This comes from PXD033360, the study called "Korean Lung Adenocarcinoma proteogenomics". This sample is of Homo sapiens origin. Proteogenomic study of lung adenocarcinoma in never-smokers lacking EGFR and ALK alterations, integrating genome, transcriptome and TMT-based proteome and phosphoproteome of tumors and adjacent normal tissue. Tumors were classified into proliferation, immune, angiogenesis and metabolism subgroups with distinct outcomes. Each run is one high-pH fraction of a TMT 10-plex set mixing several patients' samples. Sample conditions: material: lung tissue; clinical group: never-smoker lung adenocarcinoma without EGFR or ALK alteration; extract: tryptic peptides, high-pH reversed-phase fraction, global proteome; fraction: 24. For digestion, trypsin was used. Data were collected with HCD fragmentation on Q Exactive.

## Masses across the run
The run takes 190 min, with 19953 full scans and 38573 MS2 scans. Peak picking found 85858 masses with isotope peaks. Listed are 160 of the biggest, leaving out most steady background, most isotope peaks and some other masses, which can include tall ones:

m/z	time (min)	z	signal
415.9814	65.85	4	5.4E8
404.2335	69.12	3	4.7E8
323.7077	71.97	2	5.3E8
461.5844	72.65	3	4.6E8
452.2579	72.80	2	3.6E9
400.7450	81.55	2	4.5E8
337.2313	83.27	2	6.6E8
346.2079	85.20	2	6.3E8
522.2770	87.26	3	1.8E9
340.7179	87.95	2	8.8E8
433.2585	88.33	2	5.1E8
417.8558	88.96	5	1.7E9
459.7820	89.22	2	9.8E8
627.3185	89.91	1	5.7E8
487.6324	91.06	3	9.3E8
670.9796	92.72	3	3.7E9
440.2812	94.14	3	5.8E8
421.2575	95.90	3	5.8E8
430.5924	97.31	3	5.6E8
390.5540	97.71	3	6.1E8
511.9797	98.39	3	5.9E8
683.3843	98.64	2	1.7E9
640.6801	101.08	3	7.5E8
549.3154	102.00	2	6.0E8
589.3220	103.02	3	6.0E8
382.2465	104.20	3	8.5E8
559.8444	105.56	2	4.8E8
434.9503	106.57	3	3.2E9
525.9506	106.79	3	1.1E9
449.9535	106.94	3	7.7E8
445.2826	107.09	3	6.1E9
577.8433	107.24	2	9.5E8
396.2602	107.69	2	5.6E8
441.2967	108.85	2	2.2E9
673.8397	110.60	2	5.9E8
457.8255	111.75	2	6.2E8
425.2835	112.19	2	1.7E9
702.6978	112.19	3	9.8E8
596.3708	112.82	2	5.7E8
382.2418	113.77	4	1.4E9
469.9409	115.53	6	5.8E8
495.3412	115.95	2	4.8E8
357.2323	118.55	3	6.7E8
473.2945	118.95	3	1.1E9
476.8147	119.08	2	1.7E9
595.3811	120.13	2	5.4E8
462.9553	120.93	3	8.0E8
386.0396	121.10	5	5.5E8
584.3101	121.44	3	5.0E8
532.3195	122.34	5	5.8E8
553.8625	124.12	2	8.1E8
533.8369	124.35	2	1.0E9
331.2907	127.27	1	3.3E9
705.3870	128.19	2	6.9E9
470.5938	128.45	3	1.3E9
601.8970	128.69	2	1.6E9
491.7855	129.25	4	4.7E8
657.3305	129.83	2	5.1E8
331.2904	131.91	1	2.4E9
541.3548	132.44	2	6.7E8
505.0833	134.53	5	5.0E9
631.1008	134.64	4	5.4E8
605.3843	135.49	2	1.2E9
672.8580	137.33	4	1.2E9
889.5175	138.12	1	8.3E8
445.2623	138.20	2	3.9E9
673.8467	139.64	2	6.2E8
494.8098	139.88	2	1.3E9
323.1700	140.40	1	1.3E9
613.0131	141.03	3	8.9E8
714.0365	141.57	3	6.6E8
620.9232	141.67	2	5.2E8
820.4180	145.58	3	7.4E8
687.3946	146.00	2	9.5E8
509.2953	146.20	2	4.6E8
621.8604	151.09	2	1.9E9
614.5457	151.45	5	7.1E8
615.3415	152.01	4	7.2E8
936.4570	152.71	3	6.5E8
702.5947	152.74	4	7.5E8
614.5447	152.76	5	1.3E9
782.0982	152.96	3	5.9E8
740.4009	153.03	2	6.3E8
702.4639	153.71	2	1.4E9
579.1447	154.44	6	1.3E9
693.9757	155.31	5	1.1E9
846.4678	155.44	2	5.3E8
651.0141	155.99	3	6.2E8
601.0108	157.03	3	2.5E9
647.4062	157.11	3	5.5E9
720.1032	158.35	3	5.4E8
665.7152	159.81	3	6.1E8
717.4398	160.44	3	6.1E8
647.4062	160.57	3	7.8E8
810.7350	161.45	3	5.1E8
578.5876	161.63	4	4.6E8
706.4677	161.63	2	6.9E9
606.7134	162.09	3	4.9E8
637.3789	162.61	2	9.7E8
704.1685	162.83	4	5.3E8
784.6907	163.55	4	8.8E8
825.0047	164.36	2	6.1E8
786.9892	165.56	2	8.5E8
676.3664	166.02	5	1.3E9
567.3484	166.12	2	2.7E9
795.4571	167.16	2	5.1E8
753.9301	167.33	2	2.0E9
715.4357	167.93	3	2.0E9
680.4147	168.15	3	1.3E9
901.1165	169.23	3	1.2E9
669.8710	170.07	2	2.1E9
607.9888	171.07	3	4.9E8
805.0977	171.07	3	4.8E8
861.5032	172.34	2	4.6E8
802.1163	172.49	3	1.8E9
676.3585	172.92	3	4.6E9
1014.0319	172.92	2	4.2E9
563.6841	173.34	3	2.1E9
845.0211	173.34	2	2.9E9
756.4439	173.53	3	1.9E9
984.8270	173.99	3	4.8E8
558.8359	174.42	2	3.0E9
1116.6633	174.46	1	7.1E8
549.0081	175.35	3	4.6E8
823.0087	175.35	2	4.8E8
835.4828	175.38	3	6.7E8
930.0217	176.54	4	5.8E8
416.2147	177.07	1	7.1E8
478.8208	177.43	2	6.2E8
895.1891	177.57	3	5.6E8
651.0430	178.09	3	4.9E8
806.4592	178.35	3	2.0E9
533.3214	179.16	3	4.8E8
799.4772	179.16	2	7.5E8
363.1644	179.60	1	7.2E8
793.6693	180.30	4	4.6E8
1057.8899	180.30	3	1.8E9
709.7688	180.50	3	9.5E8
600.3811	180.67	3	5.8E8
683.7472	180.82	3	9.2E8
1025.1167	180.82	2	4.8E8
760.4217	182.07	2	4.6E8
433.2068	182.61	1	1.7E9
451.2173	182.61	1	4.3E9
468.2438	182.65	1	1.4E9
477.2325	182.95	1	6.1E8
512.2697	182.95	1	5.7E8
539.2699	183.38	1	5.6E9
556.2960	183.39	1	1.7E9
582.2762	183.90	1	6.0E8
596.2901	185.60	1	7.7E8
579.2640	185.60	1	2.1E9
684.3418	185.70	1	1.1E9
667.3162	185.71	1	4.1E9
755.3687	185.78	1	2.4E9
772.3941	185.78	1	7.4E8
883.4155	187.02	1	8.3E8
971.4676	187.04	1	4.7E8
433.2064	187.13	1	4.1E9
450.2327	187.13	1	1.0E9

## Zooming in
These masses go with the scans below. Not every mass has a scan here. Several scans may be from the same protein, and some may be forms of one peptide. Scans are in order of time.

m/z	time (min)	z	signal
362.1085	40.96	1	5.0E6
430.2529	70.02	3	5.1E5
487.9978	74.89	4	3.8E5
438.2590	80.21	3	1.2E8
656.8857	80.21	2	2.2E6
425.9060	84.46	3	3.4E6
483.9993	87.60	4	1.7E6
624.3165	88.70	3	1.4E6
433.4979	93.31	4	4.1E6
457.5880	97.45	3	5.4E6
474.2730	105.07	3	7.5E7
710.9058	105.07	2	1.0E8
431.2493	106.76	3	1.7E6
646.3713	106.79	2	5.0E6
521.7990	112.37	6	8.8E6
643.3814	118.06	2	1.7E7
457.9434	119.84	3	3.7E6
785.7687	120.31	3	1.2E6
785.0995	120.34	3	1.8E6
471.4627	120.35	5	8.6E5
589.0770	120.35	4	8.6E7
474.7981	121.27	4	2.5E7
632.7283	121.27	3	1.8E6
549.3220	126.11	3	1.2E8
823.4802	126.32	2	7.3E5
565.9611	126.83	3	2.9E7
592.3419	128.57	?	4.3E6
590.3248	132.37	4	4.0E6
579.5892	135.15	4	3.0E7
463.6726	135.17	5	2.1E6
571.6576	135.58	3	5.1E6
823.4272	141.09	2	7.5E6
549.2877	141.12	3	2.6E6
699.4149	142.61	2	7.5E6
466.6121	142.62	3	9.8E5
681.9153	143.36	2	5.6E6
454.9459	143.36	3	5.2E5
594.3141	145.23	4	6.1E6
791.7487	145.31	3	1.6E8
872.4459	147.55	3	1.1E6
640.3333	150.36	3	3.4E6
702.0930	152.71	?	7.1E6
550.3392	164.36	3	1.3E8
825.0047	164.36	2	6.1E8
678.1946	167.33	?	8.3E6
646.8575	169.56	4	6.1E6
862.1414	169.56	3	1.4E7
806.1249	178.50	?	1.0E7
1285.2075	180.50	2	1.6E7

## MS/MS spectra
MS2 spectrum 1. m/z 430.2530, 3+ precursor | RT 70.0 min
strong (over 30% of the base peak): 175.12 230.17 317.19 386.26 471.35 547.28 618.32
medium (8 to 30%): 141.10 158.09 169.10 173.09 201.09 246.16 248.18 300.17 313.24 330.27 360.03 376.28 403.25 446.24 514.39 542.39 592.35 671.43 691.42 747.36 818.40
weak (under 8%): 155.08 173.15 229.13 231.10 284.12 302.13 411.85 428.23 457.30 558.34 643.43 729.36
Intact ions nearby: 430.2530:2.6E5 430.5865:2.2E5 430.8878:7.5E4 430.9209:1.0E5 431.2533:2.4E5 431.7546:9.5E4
Ranking:
* LK[+229.1629]AEATEAAR (prob. 99%)
Protein: Plectin (PLEC, Q15149)
Interpreted peaks: cleaved tag 230.17; y6 618.32; b2 471.35; y1 175.12; y3 317.19; y5 547.28; internal-AT 173.09; y4 446.24; internal-AE 201.09; b3 542.39; y7 747.36; y2 246.16; b4 671.43; y1-NH3 158.09; y3-NH3 300.17; a3 514.39; y8 818.40; y7-H2O 729.36; y4-H2O 428.23; internal-AT-H2O 155.08; a4 643.43; internal-EAT 302.13; internal-K[+229.1629]AE 558.34; y2-NH3 229.13; internal-TE 231.10; internal-EAT-H2O 284.12

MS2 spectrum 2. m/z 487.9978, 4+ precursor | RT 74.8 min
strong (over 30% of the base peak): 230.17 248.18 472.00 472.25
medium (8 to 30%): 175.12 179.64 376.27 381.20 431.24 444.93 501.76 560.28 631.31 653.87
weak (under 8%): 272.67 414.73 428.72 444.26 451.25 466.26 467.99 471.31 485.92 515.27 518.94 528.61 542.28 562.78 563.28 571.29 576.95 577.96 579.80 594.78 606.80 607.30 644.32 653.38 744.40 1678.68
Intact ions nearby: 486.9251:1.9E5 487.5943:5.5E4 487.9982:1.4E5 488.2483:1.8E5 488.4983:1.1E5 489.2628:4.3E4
Ranking:
* [+229.1629]-RM[+15.9949]EEEERLAEQQR (prob. 99%)
Protein: Plectin (PLEC, Q15149)
Interpreted peaks: prec-CH4SO++++ 13C 472.25; prec-CH4SO++++ 472.00; cleaved tag 230.17; y1 175.12; y5 631.31; y3 431.24; y4 560.28; y6 744.40; y10++ 644.32; y8++ 515.27; y9-NH3++ 571.29; b7-NH3++ 594.78; y9++ 579.80

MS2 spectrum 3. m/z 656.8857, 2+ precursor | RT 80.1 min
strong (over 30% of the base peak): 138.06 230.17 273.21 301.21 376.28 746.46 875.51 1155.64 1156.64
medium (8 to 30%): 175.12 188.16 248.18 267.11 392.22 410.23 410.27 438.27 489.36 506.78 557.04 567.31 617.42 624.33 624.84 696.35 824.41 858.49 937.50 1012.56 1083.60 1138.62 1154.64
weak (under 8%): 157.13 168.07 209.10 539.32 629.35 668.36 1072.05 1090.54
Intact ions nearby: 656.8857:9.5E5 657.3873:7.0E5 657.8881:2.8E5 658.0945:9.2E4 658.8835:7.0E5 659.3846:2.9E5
Ranking:
* [+229.1629]-AHEEQLK[+229.1629] (prob. 99%)
Protein: Plectin (PLEC, Q15149)
Interpreted peaks: cleaved tag 230.17; b1 301.21; y1 376.28; y4 746.46; a1 273.21; y5 875.51; b3 567.31; y3 617.42; b5 824.41; y2 489.36; b2 438.27; y6 1012.56; y6++ 506.78; b6 937.50; a2 410.27; internal-HE 267.11; b4 696.35; a4 668.36; a3 539.32

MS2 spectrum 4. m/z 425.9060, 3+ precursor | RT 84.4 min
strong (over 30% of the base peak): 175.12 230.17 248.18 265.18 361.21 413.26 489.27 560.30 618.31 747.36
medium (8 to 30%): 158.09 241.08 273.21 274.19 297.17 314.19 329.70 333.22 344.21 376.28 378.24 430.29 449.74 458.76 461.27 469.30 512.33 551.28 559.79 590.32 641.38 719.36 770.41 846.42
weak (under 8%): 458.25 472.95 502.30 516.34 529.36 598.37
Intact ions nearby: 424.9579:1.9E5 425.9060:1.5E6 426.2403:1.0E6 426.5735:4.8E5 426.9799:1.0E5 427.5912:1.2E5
Ranking:
* [+229.1629]-MQEEVVRR (prob. 99%)
Protein: Plectin (PLEC, Q15149)
Interpreted peaks: y1 175.12; cleaved tag 230.17; b1 361.21; y3-NH3 413.26; b3 618.31; b2 489.27; y4++ 265.18; b4 747.36; y4-NH3 512.33; a3 590.32; y2-NH3 314.19; a1 333.22; y5++ 329.70; y1-NH3 158.09; y6-NH3 770.41; a4 719.36; y5-NH3 641.38; y3 430.29; y7-NH3++ 449.74; b5 846.42; a2 461.27; y7++ 13C 458.76; y7++ 458.25; y4 529.36

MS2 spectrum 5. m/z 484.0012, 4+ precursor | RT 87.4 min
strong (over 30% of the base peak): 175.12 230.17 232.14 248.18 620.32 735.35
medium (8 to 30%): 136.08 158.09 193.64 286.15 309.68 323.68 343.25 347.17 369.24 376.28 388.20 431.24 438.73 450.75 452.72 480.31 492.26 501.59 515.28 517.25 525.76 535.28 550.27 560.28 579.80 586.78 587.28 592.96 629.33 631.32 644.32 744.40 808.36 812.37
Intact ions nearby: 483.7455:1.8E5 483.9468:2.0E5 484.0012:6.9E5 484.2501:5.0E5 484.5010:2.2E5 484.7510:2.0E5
Relative to scan 2, this peptide measures about 15.99 Da lighter. The peaks in common include scan 2's y1, y3, y4, y5, y6, y8++, y9++ and y10++.
Ranking:
* [+229.1629]-RMEEEERLAEQQR (prob. 99%)
Protein: Plectin (PLEC, Q15149)
Interpreted peaks: cleaved tag 230.17; y1 175.12; y1-NH3 158.09; b7-NH3++ 13C 587.28; y4 560.28; y5 631.32; b6++ 517.25; y3 431.24; y10++ 644.32; b7-NH3++ 586.78; b3-NH3 629.33; y8++ 515.28; y6 744.40; b5++ 452.72; y9++ 579.80; b10+++ 501.59; b4++ 388.20; y7++ 450.75; b1++ 193.64; y2-NH3 286.15; b3++ 323.68

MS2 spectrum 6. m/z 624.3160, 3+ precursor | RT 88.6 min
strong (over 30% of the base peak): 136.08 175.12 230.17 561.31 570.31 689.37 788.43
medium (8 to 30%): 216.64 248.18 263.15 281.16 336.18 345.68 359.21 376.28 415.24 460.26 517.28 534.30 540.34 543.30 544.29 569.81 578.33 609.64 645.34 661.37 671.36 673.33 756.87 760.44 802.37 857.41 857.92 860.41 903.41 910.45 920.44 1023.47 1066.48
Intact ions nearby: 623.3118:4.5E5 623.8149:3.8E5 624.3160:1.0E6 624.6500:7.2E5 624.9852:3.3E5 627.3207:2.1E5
Ranking:
* [+229.1629]-ETTQVYTEEETRR (prob. 99%)
Protein: Plectin (PLEC, Q15149)
Interpreted peaks: b4 689.37; imm. Y 136.08; cleaved tag 230.17; y1 175.12; b5 788.43; b3 561.31; b2 460.26; y7-NH3 903.41; b3-H2O 543.30; b1 359.21; a4 661.37; y8-NH3 1066.48; a5 760.44; y6-NH3 802.37; b4-H2O 671.36; y5-NH3 673.33; y12++ 756.87; y5++ 345.68; y7 920.44; y3-NH3 415.24; y3++ 216.64; y4-NH3 544.29; y4++ 281.16

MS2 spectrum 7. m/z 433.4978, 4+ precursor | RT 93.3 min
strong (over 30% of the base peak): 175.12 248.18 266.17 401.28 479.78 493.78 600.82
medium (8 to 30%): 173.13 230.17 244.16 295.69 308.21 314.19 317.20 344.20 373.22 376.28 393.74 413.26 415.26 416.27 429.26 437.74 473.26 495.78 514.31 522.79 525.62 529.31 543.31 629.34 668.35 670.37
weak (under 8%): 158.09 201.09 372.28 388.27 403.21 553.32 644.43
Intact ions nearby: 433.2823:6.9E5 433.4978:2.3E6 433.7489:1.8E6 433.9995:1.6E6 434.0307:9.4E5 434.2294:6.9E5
Ranking:
* [+229.1629]-SVRDVAEVDTVRR (prob. 99%)
Protein: Plectin (PLEC, Q15149)
Interpreted peaks: y4++ 266.17; b7++ 493.78; y1 175.12; b9++ 600.82; b4-NH3 670.37; b4++ 344.20; b6++ 429.26; cleaved tag 230.17; y8++ 473.26; y2-NH3 314.19; y5-NH3 629.34; y3-NH3 413.26; b1 317.20; y4-NH3 514.31; y6++ 373.22; b2 416.27; y9++ 522.79; y7++ 437.74; b8++ 543.31; b5++ 393.74; y1-NH3 158.09; internal-AE 201.09; a2 388.27

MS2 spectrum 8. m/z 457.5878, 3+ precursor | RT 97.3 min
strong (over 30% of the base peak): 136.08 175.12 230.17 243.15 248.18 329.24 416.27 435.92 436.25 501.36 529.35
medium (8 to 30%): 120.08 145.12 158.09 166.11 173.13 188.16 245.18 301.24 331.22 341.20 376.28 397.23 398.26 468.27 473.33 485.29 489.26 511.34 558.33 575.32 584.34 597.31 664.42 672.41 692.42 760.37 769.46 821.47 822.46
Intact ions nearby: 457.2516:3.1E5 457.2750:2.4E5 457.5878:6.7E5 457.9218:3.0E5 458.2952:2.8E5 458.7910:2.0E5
Ranking:
* [+229.1629]-VSIYEAM[+15.9949]RR at M+1 (prob. 99%)
Protein: Plectin (PLEC, Q15149)
Interpreted peaks: prec-CH4SO+++ 13C 436.25; prec-CH4SO+++ 435.92; b2 416.27; imm. Y 136.08; y1 175.12; cleaved tag 230.17; b3 529.35; b1 329.24; a3 501.36; b4 692.42; a1 301.24; y1-NH3 158.09; b3-H2O 511.34; y2 331.22; b2-H2O 398.26; y4-CH4SO 485.29; a4 664.42; y2++ 166.11

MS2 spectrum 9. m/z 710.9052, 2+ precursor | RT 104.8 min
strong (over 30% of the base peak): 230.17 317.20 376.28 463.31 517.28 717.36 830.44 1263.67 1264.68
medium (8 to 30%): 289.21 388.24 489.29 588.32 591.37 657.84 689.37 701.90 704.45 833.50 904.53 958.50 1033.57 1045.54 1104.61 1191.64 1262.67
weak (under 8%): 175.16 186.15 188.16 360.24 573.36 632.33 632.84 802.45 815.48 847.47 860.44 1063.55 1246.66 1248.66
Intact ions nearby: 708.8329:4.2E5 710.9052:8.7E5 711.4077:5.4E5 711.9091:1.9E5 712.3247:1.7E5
Ranking:
* [+229.1629]-SAEAELQSK[+229.1629] (prob. 99%)
Protein: Plectin (PLEC, Q15149)
Interpreted peaks: cleaved tag 230.17; b5 717.36; b3 517.28; y2 463.31; b1 317.20; b6 830.44; y1 376.28; b7 958.50; y3 591.37; b4 588.32; y6 904.53; y4 704.45; y5 833.50; b2 388.24; a5 689.37; a1 289.21; y8 1104.61; a3 489.29; prec-H2O++ 701.90; b8 1045.54; y7 1033.57; a2 360.24; y3-H2O 573.36; a6 802.45; y5-H2O 815.48

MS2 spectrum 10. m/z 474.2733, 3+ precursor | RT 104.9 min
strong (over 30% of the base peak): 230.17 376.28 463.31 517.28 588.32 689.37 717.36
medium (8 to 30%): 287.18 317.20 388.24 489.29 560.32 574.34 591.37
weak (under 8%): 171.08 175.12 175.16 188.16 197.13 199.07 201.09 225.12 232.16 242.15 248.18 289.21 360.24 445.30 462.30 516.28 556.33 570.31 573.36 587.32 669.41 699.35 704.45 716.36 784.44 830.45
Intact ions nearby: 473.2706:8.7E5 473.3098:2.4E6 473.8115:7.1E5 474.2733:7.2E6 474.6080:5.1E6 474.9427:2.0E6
The same neutral mass as scan 9, in a different charge state and at about the same time. Recurring here: scan 9's b3, b4, b5, b6, y1, y2, y3 and y4.
Ranking:
* [+229.1629]-SAEAELQSK[+229.1629] (prob. 99%)
Protein: Plectin (PLEC, Q15149)
Interpreted peaks: b5 717.36; y2 463.31; b3 517.28; b4 588.32; y1 376.28; a5 689.37; cleaved tag 230.17; y3 591.37; y3-NH3 574.34; b2 388.24; a3 489.29; y3-H2O++ 287.18; a4 560.32; b1 317.20; y3-H2O 573.36; b6 830.45; a2 360.24; y2-H2O 445.30; b5-H2O 699.35; y4 704.45; y2++ 232.16; internal-AE 201.09; a1 289.21; internal-LQ 242.15; b4-H2O 570.31

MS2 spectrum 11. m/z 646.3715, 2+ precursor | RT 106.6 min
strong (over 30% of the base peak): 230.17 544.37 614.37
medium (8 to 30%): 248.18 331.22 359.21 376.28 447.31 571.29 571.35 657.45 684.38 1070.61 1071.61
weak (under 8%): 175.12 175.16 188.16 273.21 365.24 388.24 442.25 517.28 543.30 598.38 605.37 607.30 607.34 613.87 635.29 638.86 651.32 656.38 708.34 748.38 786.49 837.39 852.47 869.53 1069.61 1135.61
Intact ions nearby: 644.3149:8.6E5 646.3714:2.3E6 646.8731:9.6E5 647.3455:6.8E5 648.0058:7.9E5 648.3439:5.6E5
Ranking:
* [+229.1629]-EM[+15.9949]ELPAK[+229.1629] (prob. 99%)
Protein: Plectin (PLEC, Q15149)
Interpreted peaks: prec-CH4SO++ 614.37; cleaved tag 230.17; y3 544.37; b3-CH4SO 571.29; y1 376.28; b4-CH4SO 684.38; b1 359.21; a1 331.22; y4 657.45; y2 447.31; y6-CH4SO 869.53; b3 635.29; b2-CH4SO 442.25; b4 748.38; y5 786.49; b6-CH4SO 852.47; a3 607.30

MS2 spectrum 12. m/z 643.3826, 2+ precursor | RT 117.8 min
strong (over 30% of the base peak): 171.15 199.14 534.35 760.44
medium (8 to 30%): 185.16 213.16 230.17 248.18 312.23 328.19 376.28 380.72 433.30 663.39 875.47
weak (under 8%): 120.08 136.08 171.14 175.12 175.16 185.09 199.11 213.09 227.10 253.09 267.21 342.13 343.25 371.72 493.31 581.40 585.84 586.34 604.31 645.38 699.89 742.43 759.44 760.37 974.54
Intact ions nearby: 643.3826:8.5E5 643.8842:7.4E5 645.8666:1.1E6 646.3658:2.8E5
Ranking:
* VVIVDPETGK[+229.1629] (prob. 99%)
Protein: Plectin (PLEC, Q15149)
Interpreted peaks: y5 760.44; b2 199.14; a2 171.15; y3 534.35; cleaved tag 230.17; y2 433.30; b3 312.23; y1 376.28; y6 875.47; internal-IVD 328.19; internal-VI-CO 185.16; y4 663.39; internal-VI 213.16; y5++ 380.72; internal-PE 227.10; y7 974.54; internal-PE-CO 199.11; y5-H2O++ 371.72; y4-H2O 645.38; y5-H2O 742.43; internal-DP-CO 185.09; internal-DP 213.09; internal-DPE 342.13

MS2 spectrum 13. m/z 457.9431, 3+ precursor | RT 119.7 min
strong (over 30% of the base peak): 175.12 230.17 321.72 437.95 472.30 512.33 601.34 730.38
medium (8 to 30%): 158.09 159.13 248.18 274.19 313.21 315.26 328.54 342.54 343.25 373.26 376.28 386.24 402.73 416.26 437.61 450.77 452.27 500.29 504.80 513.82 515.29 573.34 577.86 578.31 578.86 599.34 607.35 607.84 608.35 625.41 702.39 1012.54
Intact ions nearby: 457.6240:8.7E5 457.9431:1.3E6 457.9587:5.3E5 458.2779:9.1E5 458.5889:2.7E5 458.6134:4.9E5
Ranking:
* [+229.1629]-IEEEIRVVR (prob. 99%)
Protein: Plectin (PLEC, Q15149)
Interpreted peaks: y5++ 321.72; y1 175.12; cleaved tag 230.17; b3 601.34; b4 730.38; b2 472.30; y4-NH3 512.33; b1 343.25; y3 373.26; b6++ 500.29; y1-NH3 158.09; a3 573.34; y7++ 450.77; y8++ 515.29; y5-NH3 625.41; a4 702.39; y2 274.19; prec-NH3+++ 452.27; a1 315.26; y6++ 386.24; y5-NH3++ 313.21; y8-NH3 1012.54

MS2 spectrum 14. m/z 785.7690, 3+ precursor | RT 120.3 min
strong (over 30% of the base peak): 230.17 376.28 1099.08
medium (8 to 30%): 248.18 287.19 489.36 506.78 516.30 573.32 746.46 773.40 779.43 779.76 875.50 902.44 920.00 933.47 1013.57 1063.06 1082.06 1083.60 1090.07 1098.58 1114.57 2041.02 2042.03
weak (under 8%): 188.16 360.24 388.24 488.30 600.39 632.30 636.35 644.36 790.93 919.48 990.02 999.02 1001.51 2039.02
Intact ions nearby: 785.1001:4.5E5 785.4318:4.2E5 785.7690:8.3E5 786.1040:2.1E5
Ranking:
* [+229.1629]-GTQGAEEVLRAHEEQLK[+229.1629] at M+2 (prob. 99%)
Protein: Plectin (PLEC, Q15149)
Interpreted peaks: cleaved tag 230.17; y1 376.28; prec-NH3+++ 13C 779.76; b7 902.44; y4 746.46; y5 875.50; b6 773.40; b3 516.30; prec-NH3+++ 779.43; y2 489.36; y7 1083.60; b4 573.32; b1 287.19; y6++ 506.78; b2 388.24; b5 644.36; b8 1001.51; a2 360.24; y3-NH3 600.39; a3 488.30

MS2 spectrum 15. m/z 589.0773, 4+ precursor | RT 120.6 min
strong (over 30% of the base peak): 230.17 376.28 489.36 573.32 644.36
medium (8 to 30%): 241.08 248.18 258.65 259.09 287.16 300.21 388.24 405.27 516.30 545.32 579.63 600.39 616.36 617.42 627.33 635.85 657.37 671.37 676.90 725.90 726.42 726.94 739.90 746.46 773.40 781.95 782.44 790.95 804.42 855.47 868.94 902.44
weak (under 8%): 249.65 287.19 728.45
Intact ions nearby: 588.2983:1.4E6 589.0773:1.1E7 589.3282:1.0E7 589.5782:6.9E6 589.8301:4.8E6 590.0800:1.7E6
Compared with scan 3, the neutral mass is about 1040.52 Da heavier. The peaks in common include scan 3's y1, y2, y3 and y4.
Ranking:
* [+229.1629]-GTQGAEEVLRAHEEQLK[+229.1629] (prob. 99%)
Protein: Plectin (PLEC, Q15149)
Interpreted peaks: y1 376.28; b4 573.32; y2 489.36; cleaved tag 230.17; b5 644.36; b12++ 739.90; b10++ 635.85; y3 617.42; b6 773.40; b11++ 671.37; y11++ 790.95; b7 902.44; b3 516.30; b2 388.24; y3-NH3 600.39; y12++ 855.47; b14++ 868.94; a5 616.36; y4 746.46; b13++ 804.42; y9++ 676.90; b14+++ 579.63; b5-NH3 627.33; y11-NH3++ 782.44; internal-EE-H2O 241.08; a4 545.32; internal-EE 259.09; y11-H2O++ 781.95; b1 287.19; y4-H2O 728.45

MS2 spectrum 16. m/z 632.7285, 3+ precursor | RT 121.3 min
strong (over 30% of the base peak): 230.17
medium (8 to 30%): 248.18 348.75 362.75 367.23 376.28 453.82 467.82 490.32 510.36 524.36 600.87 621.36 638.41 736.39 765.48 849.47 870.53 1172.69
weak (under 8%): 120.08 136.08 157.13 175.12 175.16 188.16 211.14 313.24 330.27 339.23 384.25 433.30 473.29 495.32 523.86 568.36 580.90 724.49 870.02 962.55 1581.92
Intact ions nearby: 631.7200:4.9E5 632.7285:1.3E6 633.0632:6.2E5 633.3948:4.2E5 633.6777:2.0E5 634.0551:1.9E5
Ranking:
* [+229.1629]-HK[+229.1629]PLLIDMNK[+229.1629] (prob. 99%)
Protein: Plectin (PLEC, Q15149)
Interpreted peaks: cleaved tag 230.17; y3 621.36; b2++ 362.75; y8 1172.69; b4++ 467.82; b5++ 524.36; y1 376.28; y4 736.39; b7++ 638.41; b1 367.23; y9++ 765.48; y2 490.32; y5 849.47; b2 724.49; b6++ 580.90; a1 339.23; internal-PL 211.14; y6 962.55; y2-NH3 473.29

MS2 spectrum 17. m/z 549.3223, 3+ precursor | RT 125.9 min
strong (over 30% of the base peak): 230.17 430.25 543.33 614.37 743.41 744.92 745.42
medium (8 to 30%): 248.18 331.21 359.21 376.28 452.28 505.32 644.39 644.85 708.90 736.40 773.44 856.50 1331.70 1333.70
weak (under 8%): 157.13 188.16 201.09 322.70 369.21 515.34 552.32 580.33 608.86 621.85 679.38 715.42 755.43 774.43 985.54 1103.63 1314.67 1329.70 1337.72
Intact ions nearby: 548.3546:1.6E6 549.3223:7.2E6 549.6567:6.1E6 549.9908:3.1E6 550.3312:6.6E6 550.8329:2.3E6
Ranking:
* [+229.1629]-EAIAELEREK[+229.1629] (prob. 99%)
Protein: Plectin (PLEC, Q15149)
Interpreted peaks: cleaved tag 230.17; b5 743.41; b2 430.25; b4 614.37; b3 543.33; y2 505.32; y1 376.28; y5++ 452.28; y3++ 331.21; b1 359.21; y4-NH3 773.44; b6 856.50; b7 985.54; a5 715.42; y7 1103.63; y7++ 552.32; internal-AE 201.09; y3-NH3++ 322.70; a3 515.34; y8++ 608.86

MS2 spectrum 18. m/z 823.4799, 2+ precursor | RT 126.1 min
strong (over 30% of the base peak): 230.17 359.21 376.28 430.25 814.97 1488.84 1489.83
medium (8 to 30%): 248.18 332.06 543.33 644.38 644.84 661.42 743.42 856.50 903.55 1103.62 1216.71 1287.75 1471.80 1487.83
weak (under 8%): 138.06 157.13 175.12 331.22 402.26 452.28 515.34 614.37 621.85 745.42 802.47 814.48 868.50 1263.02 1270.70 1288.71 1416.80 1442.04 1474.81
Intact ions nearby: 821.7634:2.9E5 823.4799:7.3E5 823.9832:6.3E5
The same neutral mass as scan 17, at another charge and at about the same time. The peaks in common include scan 17's b2, b3, b4, b5, b6, y1, y5++ and y7.
Ranking:
* [+229.1629]-EAIAELEREK[+229.1629] (prob. 99%)
Protein: Plectin (PLEC, Q15149)
Interpreted peaks: cleaved tag 230.17; prec-NH3++ 814.97; b2 430.25; b1 359.21; y1 376.28; b3 543.33; y3 661.42; y9 1287.75; y5 903.55; b5 743.42; y7 1103.62; y9++ 644.38; y8 1216.71; b6 856.50; a1 331.22; b4 614.37; prec-H2O++ 814.48; y5++ 452.28; a3 515.34; a2 402.26

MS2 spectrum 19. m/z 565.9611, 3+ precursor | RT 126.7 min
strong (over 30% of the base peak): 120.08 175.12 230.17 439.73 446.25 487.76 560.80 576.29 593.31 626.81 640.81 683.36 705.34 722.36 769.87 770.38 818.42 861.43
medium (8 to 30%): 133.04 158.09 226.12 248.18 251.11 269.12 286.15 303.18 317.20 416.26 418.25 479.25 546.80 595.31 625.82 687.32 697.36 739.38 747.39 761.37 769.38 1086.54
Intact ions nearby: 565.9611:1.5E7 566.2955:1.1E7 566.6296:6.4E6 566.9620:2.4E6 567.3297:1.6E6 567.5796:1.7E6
Ranking:
* [+229.1629]-SEFERLEC[+57.0215]LQR (prob. 99%)
Protein: Plectin (PLEC, Q15149)
Interpreted peaks: y1 175.12; b2 446.25; b3 593.31; y6 818.42; y4 576.29; y5 705.34; b8++ 640.81; b7++ 560.80; b5++ 439.73; imm. F 120.08; b5-NH3 861.43; cleaved tag 230.17; b4 722.36; y7++ 487.76; y9++ 625.82; b1 317.20; y2-NH3 286.15; y3 416.26; y1-NH3 158.09; y2 303.18; a2 418.25; y7-NH3++ 479.25; y5-H2O 687.32; imm. C(cam) 133.04; b9++ 697.36; y8-NH3 1086.54

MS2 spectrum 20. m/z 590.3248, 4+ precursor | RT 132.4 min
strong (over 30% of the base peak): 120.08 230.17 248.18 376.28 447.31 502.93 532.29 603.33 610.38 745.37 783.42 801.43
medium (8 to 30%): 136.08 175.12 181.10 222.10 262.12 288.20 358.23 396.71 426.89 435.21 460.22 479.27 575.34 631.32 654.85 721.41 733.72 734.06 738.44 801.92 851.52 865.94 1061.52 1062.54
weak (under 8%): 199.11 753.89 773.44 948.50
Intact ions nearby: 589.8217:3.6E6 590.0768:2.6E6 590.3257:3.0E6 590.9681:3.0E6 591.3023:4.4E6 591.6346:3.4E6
Ranking:
* [+229.1629]-GAYRDC[+57.0215]LGRLDLQYAK[+229.1629] at M+1 (prob. 99%)
Protein: Plectin (PLEC, Q15149)
Interpreted peaks: b11-NH3++ 745.37; cleaved tag 230.17; y1 376.28; b11+++ 502.93; y2 447.31; b12-H2O++ 801.43; y3 610.38; imm. Y 136.08; y5 851.52; b2 358.23; y4-NH3 721.41; b9-NH3++ 631.32; b13-NH3++ 865.94; b5++ 396.71; y4 738.44; b12-NH3++ 801.92; b9+++ 426.89; b11++ 753.89

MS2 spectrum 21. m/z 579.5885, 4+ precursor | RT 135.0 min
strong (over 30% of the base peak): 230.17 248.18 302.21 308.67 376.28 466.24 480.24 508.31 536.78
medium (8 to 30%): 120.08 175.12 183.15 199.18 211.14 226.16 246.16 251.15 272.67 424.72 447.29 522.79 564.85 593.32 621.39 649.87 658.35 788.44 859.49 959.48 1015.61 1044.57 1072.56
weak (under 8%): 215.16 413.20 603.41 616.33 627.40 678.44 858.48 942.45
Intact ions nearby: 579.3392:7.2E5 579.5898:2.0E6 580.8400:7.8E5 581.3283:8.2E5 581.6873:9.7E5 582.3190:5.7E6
Ranking:
* [+229.1629]-RDDGTGQLLLPLSDARK[+229.1629] at M+2 (prob. 99%)
Protein: Plectin (PLEC, Q15149)
Interpreted peaks: y3++ 302.21; cleaved tag 230.17; y7++ 508.31; b7++ 480.24; b8++ 536.78; y1 376.28; b3++ 308.67; b9++ 593.32; y8++ 564.85; internal-LP-CO 183.15; b7 959.48; y7 1015.61; y9++ 621.39; b2++ 251.15; a8 1044.57; b8 1072.56; y5-NH3 788.44; internal-LP 211.14; b10++ 649.87; internal-PLSD 413.20; b3 616.33; y3 603.41; b7-NH3 942.45

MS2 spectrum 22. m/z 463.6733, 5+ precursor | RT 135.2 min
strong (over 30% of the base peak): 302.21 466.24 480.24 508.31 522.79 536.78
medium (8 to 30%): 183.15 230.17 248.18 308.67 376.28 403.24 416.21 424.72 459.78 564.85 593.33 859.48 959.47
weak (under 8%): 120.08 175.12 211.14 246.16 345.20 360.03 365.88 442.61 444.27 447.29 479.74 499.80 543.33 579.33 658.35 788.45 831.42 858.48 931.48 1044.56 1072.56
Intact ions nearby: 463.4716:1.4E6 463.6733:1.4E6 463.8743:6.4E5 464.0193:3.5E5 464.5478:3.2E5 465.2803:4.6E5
Ranking:
* [+229.1629]-RDDGTGQLLLPLSDARK[+229.1629] at M+1 (prob. 98%)
Protein: Plectin (PLEC, Q15149)
Interpreted peaks: b7++ 480.24; y7++ 508.31; b8++ 536.78; y3++ 302.21; cleaved tag 230.17; y8++ 564.85; b7 959.47; b9++ 593.33; internal-LP-CO 183.15; y1 376.28; y6++ 459.78; b3++ 308.67; b6++ 416.21; y5++ 403.24; y5-NH3 788.45; y7-NH3++ 499.80; a7 931.48; b6 831.42; internal-LP 211.14; b8 1072.56; a8 1044.56

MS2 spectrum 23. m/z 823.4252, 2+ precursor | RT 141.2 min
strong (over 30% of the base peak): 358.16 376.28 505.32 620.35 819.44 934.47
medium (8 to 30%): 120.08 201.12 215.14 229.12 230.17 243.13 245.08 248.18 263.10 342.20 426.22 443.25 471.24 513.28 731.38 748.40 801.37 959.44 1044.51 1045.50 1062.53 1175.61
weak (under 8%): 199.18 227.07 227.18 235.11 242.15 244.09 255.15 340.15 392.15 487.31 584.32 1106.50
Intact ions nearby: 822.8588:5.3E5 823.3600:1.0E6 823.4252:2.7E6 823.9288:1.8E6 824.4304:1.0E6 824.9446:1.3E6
Ranking:
* LEDLLQDAQDEK[+229.1629] (prob. 99%)
Protein: Plectin (PLEC, Q15149)
Interpreted peaks: b3 358.16; y2 505.32; y6 934.47; y5 819.44; y1 376.28; y3 620.35; y7 1062.53; cleaved tag 230.17; b2 243.13; y4 748.40; y7-NH3 1045.50; internal-ED 245.08; a2 215.14; y8 1175.61; a4 443.25; internal-DL 229.12; b4 471.24; internal-DLL 342.20; internal-DL-CO 201.12; y7-H2O 1044.51; y4-NH3 731.38; internal-LL-CO 199.18; b3-H2O 340.15; internal-LL 227.18; internal-LQ 242.15; internal-QD 244.09; internal-ED-H2O 227.07; y2-H2O 487.31

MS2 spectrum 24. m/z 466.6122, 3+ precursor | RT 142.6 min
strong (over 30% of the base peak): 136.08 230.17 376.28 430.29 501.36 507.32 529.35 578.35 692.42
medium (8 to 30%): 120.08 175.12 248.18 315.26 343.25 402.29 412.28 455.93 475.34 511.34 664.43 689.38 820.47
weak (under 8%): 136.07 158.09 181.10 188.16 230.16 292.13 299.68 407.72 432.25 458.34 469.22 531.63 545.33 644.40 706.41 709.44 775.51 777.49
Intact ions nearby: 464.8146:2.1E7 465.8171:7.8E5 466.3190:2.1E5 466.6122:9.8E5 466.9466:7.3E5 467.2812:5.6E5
Ranking:
* [+229.1629]-LSVYQAMK[+229.1629] (prob. 99%)
Protein: Plectin (PLEC, Q15149)
Interpreted peaks: imm. Y 136.08; y1 376.28; b3 529.35; b2 430.29; cleaved tag 230.17; y2 507.32; y3 578.35; a3 501.36; b4 692.42; b1 343.25; b3-H2O 511.34; y4-NH3 689.38; a4 664.43; b5 820.47; b2-H2O 412.28; a1 315.26; a2 402.29; internal-YQ 292.13; y4 706.41

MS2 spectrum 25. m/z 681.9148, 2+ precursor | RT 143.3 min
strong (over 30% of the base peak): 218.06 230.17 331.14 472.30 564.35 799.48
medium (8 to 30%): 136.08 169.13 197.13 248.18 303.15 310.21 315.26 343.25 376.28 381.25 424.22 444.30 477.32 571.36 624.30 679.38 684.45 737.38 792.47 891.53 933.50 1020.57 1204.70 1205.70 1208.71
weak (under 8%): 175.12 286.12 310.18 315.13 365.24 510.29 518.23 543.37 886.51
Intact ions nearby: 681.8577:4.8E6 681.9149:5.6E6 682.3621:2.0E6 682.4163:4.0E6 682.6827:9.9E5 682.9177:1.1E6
Ranking:
* [+229.1629]-LEVLDSTK[+229.1629] (prob. 99%)
Protein: Putative cytochrome b-c1 complex subunit Rieske-like protein 1 (UQCRFS1P1, P0C7P4) (or a close relative)
Interpreted peaks: cleaved tag 230.17; y3 564.35; b2 472.30; b5 799.48; y1 376.28; b3 571.36; b1 343.25; y5 792.47; y7 1020.57; a1 315.26; y4 679.38; y6 891.53; b4 684.45; a2 444.30; y2 477.32; a3 543.37; b6 886.51

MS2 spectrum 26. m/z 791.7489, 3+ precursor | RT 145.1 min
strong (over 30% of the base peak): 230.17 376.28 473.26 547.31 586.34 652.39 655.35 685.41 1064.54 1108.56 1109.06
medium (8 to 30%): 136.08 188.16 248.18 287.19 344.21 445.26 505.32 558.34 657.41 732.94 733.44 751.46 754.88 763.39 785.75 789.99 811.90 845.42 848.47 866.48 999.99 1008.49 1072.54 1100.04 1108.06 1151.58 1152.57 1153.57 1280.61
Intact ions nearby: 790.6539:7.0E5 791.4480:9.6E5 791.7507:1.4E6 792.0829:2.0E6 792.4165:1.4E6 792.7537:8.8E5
Ranking:
* [+229.1629]-GGELVYTDSEARDVFEK[+229.1629] (prob. 99%)
Protein: Plectin (PLEC, Q15149)
Interpreted peaks: cleaved tag 230.17; y9++ 655.35; b5 685.41; b3 473.26; b4 586.34; y7++ 547.31; y1 376.28; b8 1064.54; y3 652.39; b6 848.47; y2 505.32; y4 751.46; imm. Y 136.08; y5 866.48; prec-H2O+++ 785.75; b13++ 811.90; a3 445.26; a5 657.41; a4 558.34; y4-H2O 733.44; b9 13C 1152.57; b10 1280.61; y11++ 763.39; b1 287.19; y11-NH3++ 754.88; b9 1151.58; b2 344.21

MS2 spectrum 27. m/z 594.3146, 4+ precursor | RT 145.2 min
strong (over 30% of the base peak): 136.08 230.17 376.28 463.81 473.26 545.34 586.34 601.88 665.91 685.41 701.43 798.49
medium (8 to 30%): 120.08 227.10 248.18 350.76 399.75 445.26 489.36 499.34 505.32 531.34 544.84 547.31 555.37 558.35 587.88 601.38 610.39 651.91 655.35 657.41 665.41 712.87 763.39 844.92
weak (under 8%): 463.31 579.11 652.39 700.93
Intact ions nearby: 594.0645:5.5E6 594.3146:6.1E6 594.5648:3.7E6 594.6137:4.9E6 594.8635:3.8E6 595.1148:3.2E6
Ranking:
* [+229.1629]-GGELVYTDSEARDVFEK[+229.1629] at M+1 (prob. 99%)
Protein: Plectin (PLEC, Q15149)
Interpreted peaks: b4 586.34; b3 473.26; cleaved tag 230.17; imm. Y 136.08; b5 685.41; y1 376.28; y9++ 655.35; y11++ 763.39; y7++ 547.31; a4 558.35; y12++ 844.92; y10++ 712.87; a3 445.26; y2 505.32; a5 657.41; imm. F 120.08; y3 652.39

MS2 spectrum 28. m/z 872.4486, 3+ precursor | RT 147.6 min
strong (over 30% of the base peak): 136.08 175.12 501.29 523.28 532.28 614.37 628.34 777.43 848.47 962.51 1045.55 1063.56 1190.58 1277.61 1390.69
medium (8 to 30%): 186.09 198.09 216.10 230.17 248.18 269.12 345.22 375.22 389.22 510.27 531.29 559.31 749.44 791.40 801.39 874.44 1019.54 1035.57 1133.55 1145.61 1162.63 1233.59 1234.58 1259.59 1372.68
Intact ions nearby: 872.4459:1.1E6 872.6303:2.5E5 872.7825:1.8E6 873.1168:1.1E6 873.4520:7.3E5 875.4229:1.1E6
Ranking: no peptide assigned

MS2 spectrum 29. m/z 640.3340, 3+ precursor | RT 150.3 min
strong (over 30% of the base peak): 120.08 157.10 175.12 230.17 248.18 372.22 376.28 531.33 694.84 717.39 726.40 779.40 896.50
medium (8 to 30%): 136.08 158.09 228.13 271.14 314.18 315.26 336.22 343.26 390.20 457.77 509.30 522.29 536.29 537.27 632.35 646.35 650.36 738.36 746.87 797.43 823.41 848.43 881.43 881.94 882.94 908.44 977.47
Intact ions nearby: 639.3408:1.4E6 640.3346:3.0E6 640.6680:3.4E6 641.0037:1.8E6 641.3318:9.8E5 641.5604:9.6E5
Ranking:
* [+229.1629]-IERDAQEMADSLGVR (prob. 99%)
Protein: Eukaryotic translation initiation factor 5B (EIF5B, O60841)
Interpreted peaks: cleaved tag 230.17; y5 531.33; b10++ 694.84; y1 175.12; b4-NH3 726.40; b4++ 372.22; internal-GV 157.10; y7 717.39; b7++ 536.29; y8 848.43; y1-NH3 158.09; b1 343.26; b13++ 823.41; b11++ 738.36; y6 646.35; a1 315.26; y3-NH3 314.18; y9 977.47; b5-NH3 797.43

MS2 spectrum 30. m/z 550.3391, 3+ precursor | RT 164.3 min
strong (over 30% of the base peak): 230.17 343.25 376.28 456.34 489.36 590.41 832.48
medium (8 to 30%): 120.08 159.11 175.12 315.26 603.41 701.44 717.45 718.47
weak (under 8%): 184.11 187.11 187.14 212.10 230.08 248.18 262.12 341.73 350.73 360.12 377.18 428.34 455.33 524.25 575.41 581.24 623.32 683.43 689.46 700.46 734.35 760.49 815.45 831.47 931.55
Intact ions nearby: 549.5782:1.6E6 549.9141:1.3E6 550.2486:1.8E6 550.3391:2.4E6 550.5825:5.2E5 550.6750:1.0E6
Ranking:
* [+229.1629]-LLFNDVQTLK[+229.1629] (prob. 99%)
Protein: Plectin (PLEC, Q15149)
Interpreted peaks: b5 832.48; y1 376.28; b2 456.34; y3 590.41; cleaved tag 230.17; y2 489.36; b1 343.25; b3 603.41; imm. F 120.08; y4 718.47; b4 717.45; y4-NH3 701.44; a1 315.26; y4-H2O 700.46; y4-H2O++ 350.73; b6 931.55; a2 428.34; b5-NH3 815.45; internal-ND 230.08; a3 575.41; internal-FN 262.12; a4 689.46

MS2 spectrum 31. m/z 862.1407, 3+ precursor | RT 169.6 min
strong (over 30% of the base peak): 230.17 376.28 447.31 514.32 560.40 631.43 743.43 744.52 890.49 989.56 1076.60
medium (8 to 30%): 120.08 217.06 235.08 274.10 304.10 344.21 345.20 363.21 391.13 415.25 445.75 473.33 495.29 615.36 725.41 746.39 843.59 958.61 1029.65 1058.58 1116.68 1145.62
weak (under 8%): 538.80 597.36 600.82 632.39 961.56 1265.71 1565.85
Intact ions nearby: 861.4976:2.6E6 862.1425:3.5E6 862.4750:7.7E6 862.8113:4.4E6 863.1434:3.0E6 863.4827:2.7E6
Ranking:
* [+229.1629]-NAVTQFVSSM[+15.9949]SASADVLALAK[+229.1629] (prob. 99%)
Protein: Putative cytochrome b-c1 complex subunit Rieske-like protein 1 (UQCRFS1P1, P0C7P4) (or a close relative)
Interpreted peaks: y2 447.31; b5 743.43; b6 890.49; y1 376.28; b7 989.56; y4 631.43; y3 560.40; b3 514.32; cleaved tag 230.17; y5 744.52; b8 1076.60; b2 415.25; imm. F 120.08; b4 615.36; b5-H2O 725.41; b1 344.21; y7 958.61; y6 843.59; y9 1116.68; internal-SM[+15.9949]-H2O 217.06; internal-SAD 274.10; y8 1029.65; b8-H2O 1058.58; b9-H2O 1145.62; internal-SM[+15.9949] 235.08; b4-H2O 597.36; a7 961.56

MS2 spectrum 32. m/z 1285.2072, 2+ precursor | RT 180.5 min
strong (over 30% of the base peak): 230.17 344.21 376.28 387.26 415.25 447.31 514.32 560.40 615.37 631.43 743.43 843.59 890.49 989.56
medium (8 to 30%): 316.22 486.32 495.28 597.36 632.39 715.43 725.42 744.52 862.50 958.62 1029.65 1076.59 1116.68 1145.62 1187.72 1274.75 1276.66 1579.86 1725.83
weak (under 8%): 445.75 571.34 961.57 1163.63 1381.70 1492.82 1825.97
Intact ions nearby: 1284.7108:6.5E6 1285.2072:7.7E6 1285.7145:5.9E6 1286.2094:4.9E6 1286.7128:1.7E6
Ranking:
* [+229.1629]-NAVTQFVSSMSASADVLALAK[+229.1629] at M+1 (prob. 99%)
Protein: Putative cytochrome b-c1 complex subunit Rieske-like protein 1 (UQCRFS1P1, P0C7P4) (or a close relative)
Interpreted peaks: b2 415.25; b3 514.32; b5 743.43; cleaved tag 230.17; y1 376.28; b6 890.49; y2 447.31; b1 344.21; b7 989.56; y4 631.43; b4 615.37; y3 560.40; a2 387.26; y6 843.59; y5 744.52; a6 862.50; a3 486.32; y14 1579.86; b8 1076.59; b5-H2O 725.42; a5 715.43; y9 1116.68; b9-H2O 1145.62; y11 1274.75; a1 316.22; y7 958.62; y8 1029.65; b4-H2O 597.36; b10-H2O 1276.66; y10 1187.72; b15 1725.83; y13 1492.82; b9 1163.63; b11 1381.70; a7 961.57

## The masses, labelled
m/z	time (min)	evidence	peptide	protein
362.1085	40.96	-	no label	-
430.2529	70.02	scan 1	LK[+229.1629]AEATEAAR	PLEC
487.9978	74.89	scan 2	[+229.1629]-RM[+15.9949]EEEERLAEQQR	PLEC
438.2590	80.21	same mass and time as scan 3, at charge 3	[+229.1629]-AHEEQLK[+229.1629]	PLEC
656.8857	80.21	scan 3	[+229.1629]-AHEEQLK[+229.1629]	PLEC
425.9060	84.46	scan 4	[+229.1629]-MQEEVVRR	PLEC
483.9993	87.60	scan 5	[+229.1629]-RMEEEERLAEQQR	PLEC
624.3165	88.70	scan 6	[+229.1629]-ETTQVYTEEETRR	PLEC
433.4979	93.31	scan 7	[+229.1629]-SVRDVAEVDTVRR	PLEC
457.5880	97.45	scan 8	[+229.1629]-VSIYEAM[+15.9949]RR at M+1	PLEC
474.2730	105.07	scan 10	[+229.1629]-SAEAELQSK[+229.1629]	PLEC
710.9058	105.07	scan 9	[+229.1629]-SAEAELQSK[+229.1629]	PLEC
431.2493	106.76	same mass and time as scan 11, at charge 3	[+229.1629]-EM[+15.9949]ELPAK[+229.1629]	PLEC
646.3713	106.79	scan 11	[+229.1629]-EM[+15.9949]ELPAK[+229.1629]	PLEC
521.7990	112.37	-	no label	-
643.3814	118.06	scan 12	VVIVDPETGK[+229.1629]	PLEC
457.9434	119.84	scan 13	[+229.1629]-IEEEIRVVR	PLEC
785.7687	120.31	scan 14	[+229.1629]-GTQGAEEVLRAHEEQLK[+229.1629] at M+2	PLEC
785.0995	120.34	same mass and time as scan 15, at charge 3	[+229.1629]-GTQGAEEVLRAHEEQLK[+229.1629]	PLEC
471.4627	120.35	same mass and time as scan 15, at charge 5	[+229.1629]-GTQGAEEVLRAHEEQLK[+229.1629]	PLEC
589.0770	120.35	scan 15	[+229.1629]-GTQGAEEVLRAHEEQLK[+229.1629]	PLEC
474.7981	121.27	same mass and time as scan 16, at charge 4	[+229.1629]-HK[+229.1629]PLLIDMNK[+229.1629]	PLEC
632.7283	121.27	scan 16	[+229.1629]-HK[+229.1629]PLLIDMNK[+229.1629]	PLEC
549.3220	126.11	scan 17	[+229.1629]-EAIAELEREK[+229.1629]	PLEC
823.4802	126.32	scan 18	[+229.1629]-EAIAELEREK[+229.1629]	PLEC
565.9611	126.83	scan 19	[+229.1629]-SEFERLEC[+57.0215]LQR	PLEC
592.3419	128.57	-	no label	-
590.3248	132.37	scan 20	[+229.1629]-GAYRDC[+57.0215]LGRLDLQYAK[+229.1629] at M+1	PLEC
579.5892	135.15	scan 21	[+229.1629]-RDDGTGQLLLPLSDARK[+229.1629] at M+2	PLEC
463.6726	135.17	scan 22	[+229.1629]-RDDGTGQLLLPLSDARK[+229.1629] at M+1	PLEC
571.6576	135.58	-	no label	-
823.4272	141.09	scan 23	LEDLLQDAQDEK[+229.1629]	PLEC
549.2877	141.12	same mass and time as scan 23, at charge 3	LEDLLQDAQDEK[+229.1629]	PLEC
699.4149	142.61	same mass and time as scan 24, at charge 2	[+229.1629]-LSVYQAMK[+229.1629]	PLEC
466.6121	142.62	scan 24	[+229.1629]-LSVYQAMK[+229.1629]	PLEC
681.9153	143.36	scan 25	[+229.1629]-LEVLDSTK[+229.1629]	UQCRFS1P1 (or a close relative)
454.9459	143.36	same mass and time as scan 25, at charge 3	[+229.1629]-LEVLDSTK[+229.1629]	UQCRFS1P1 (or a close relative)
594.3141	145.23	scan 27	[+229.1629]-GGELVYTDSEARDVFEK[+229.1629] at M+1	PLEC
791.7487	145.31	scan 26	[+229.1629]-GGELVYTDSEARDVFEK[+229.1629]	PLEC
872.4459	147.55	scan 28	no label	-
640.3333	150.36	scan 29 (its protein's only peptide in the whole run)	[+229.1629]-IERDAQEMADSLGVR	EIF5B (rests on one peptide)
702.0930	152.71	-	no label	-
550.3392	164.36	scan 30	[+229.1629]-LLFNDVQTLK[+229.1629]	PLEC
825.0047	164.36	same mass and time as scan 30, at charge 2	[+229.1629]-LLFNDVQTLK[+229.1629]	PLEC
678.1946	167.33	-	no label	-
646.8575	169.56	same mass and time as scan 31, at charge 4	[+229.1629]-NAVTQFVSSM[+15.9949]SASADVLALAK[+229.1629]	UQCRFS1P1 (or a close relative)
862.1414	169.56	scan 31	[+229.1629]-NAVTQFVSSM[+15.9949]SASADVLALAK[+229.1629]	UQCRFS1P1 (or a close relative)
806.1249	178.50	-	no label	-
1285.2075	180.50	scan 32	[+229.1629]-NAVTQFVSSMSASADVLALAK[+229.1629] at M+1	UQCRFS1P1 (or a close relative)

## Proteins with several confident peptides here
- Scans 1, 2, 3, 4, 5, 6, 7, 8, 9, 10, 11, 12, 13, 14, 15, 16, 17, 18, 19, 20, 21, 22, 23, 24, 26, 27 and 30: 21 peptides of Plectin (PLEC, Q15149). These scans cover residues 337-346, 463-469, 523-533, 588-597, 725-740, 897-908, 1234-1250, 1480-1492, 1534-1541, 1587-1595, 1710-1718, 2349-2358, 2587-2596, 3028-3044, 3143-3155, 3506-3514, 3690-3702, 4003-4019, 4084-4091 and 4278-4287 of its 4684 residues.
- Scans 25, 31 and 32: 2 peptides of Putative cytochrome b-c1 complex subunit Rieske-like protein 1 (UQCRFS1P1, P0C7P4). These scans cover residues 103-110 and 140-160 of its 283 residues. Each could also come from a close relative.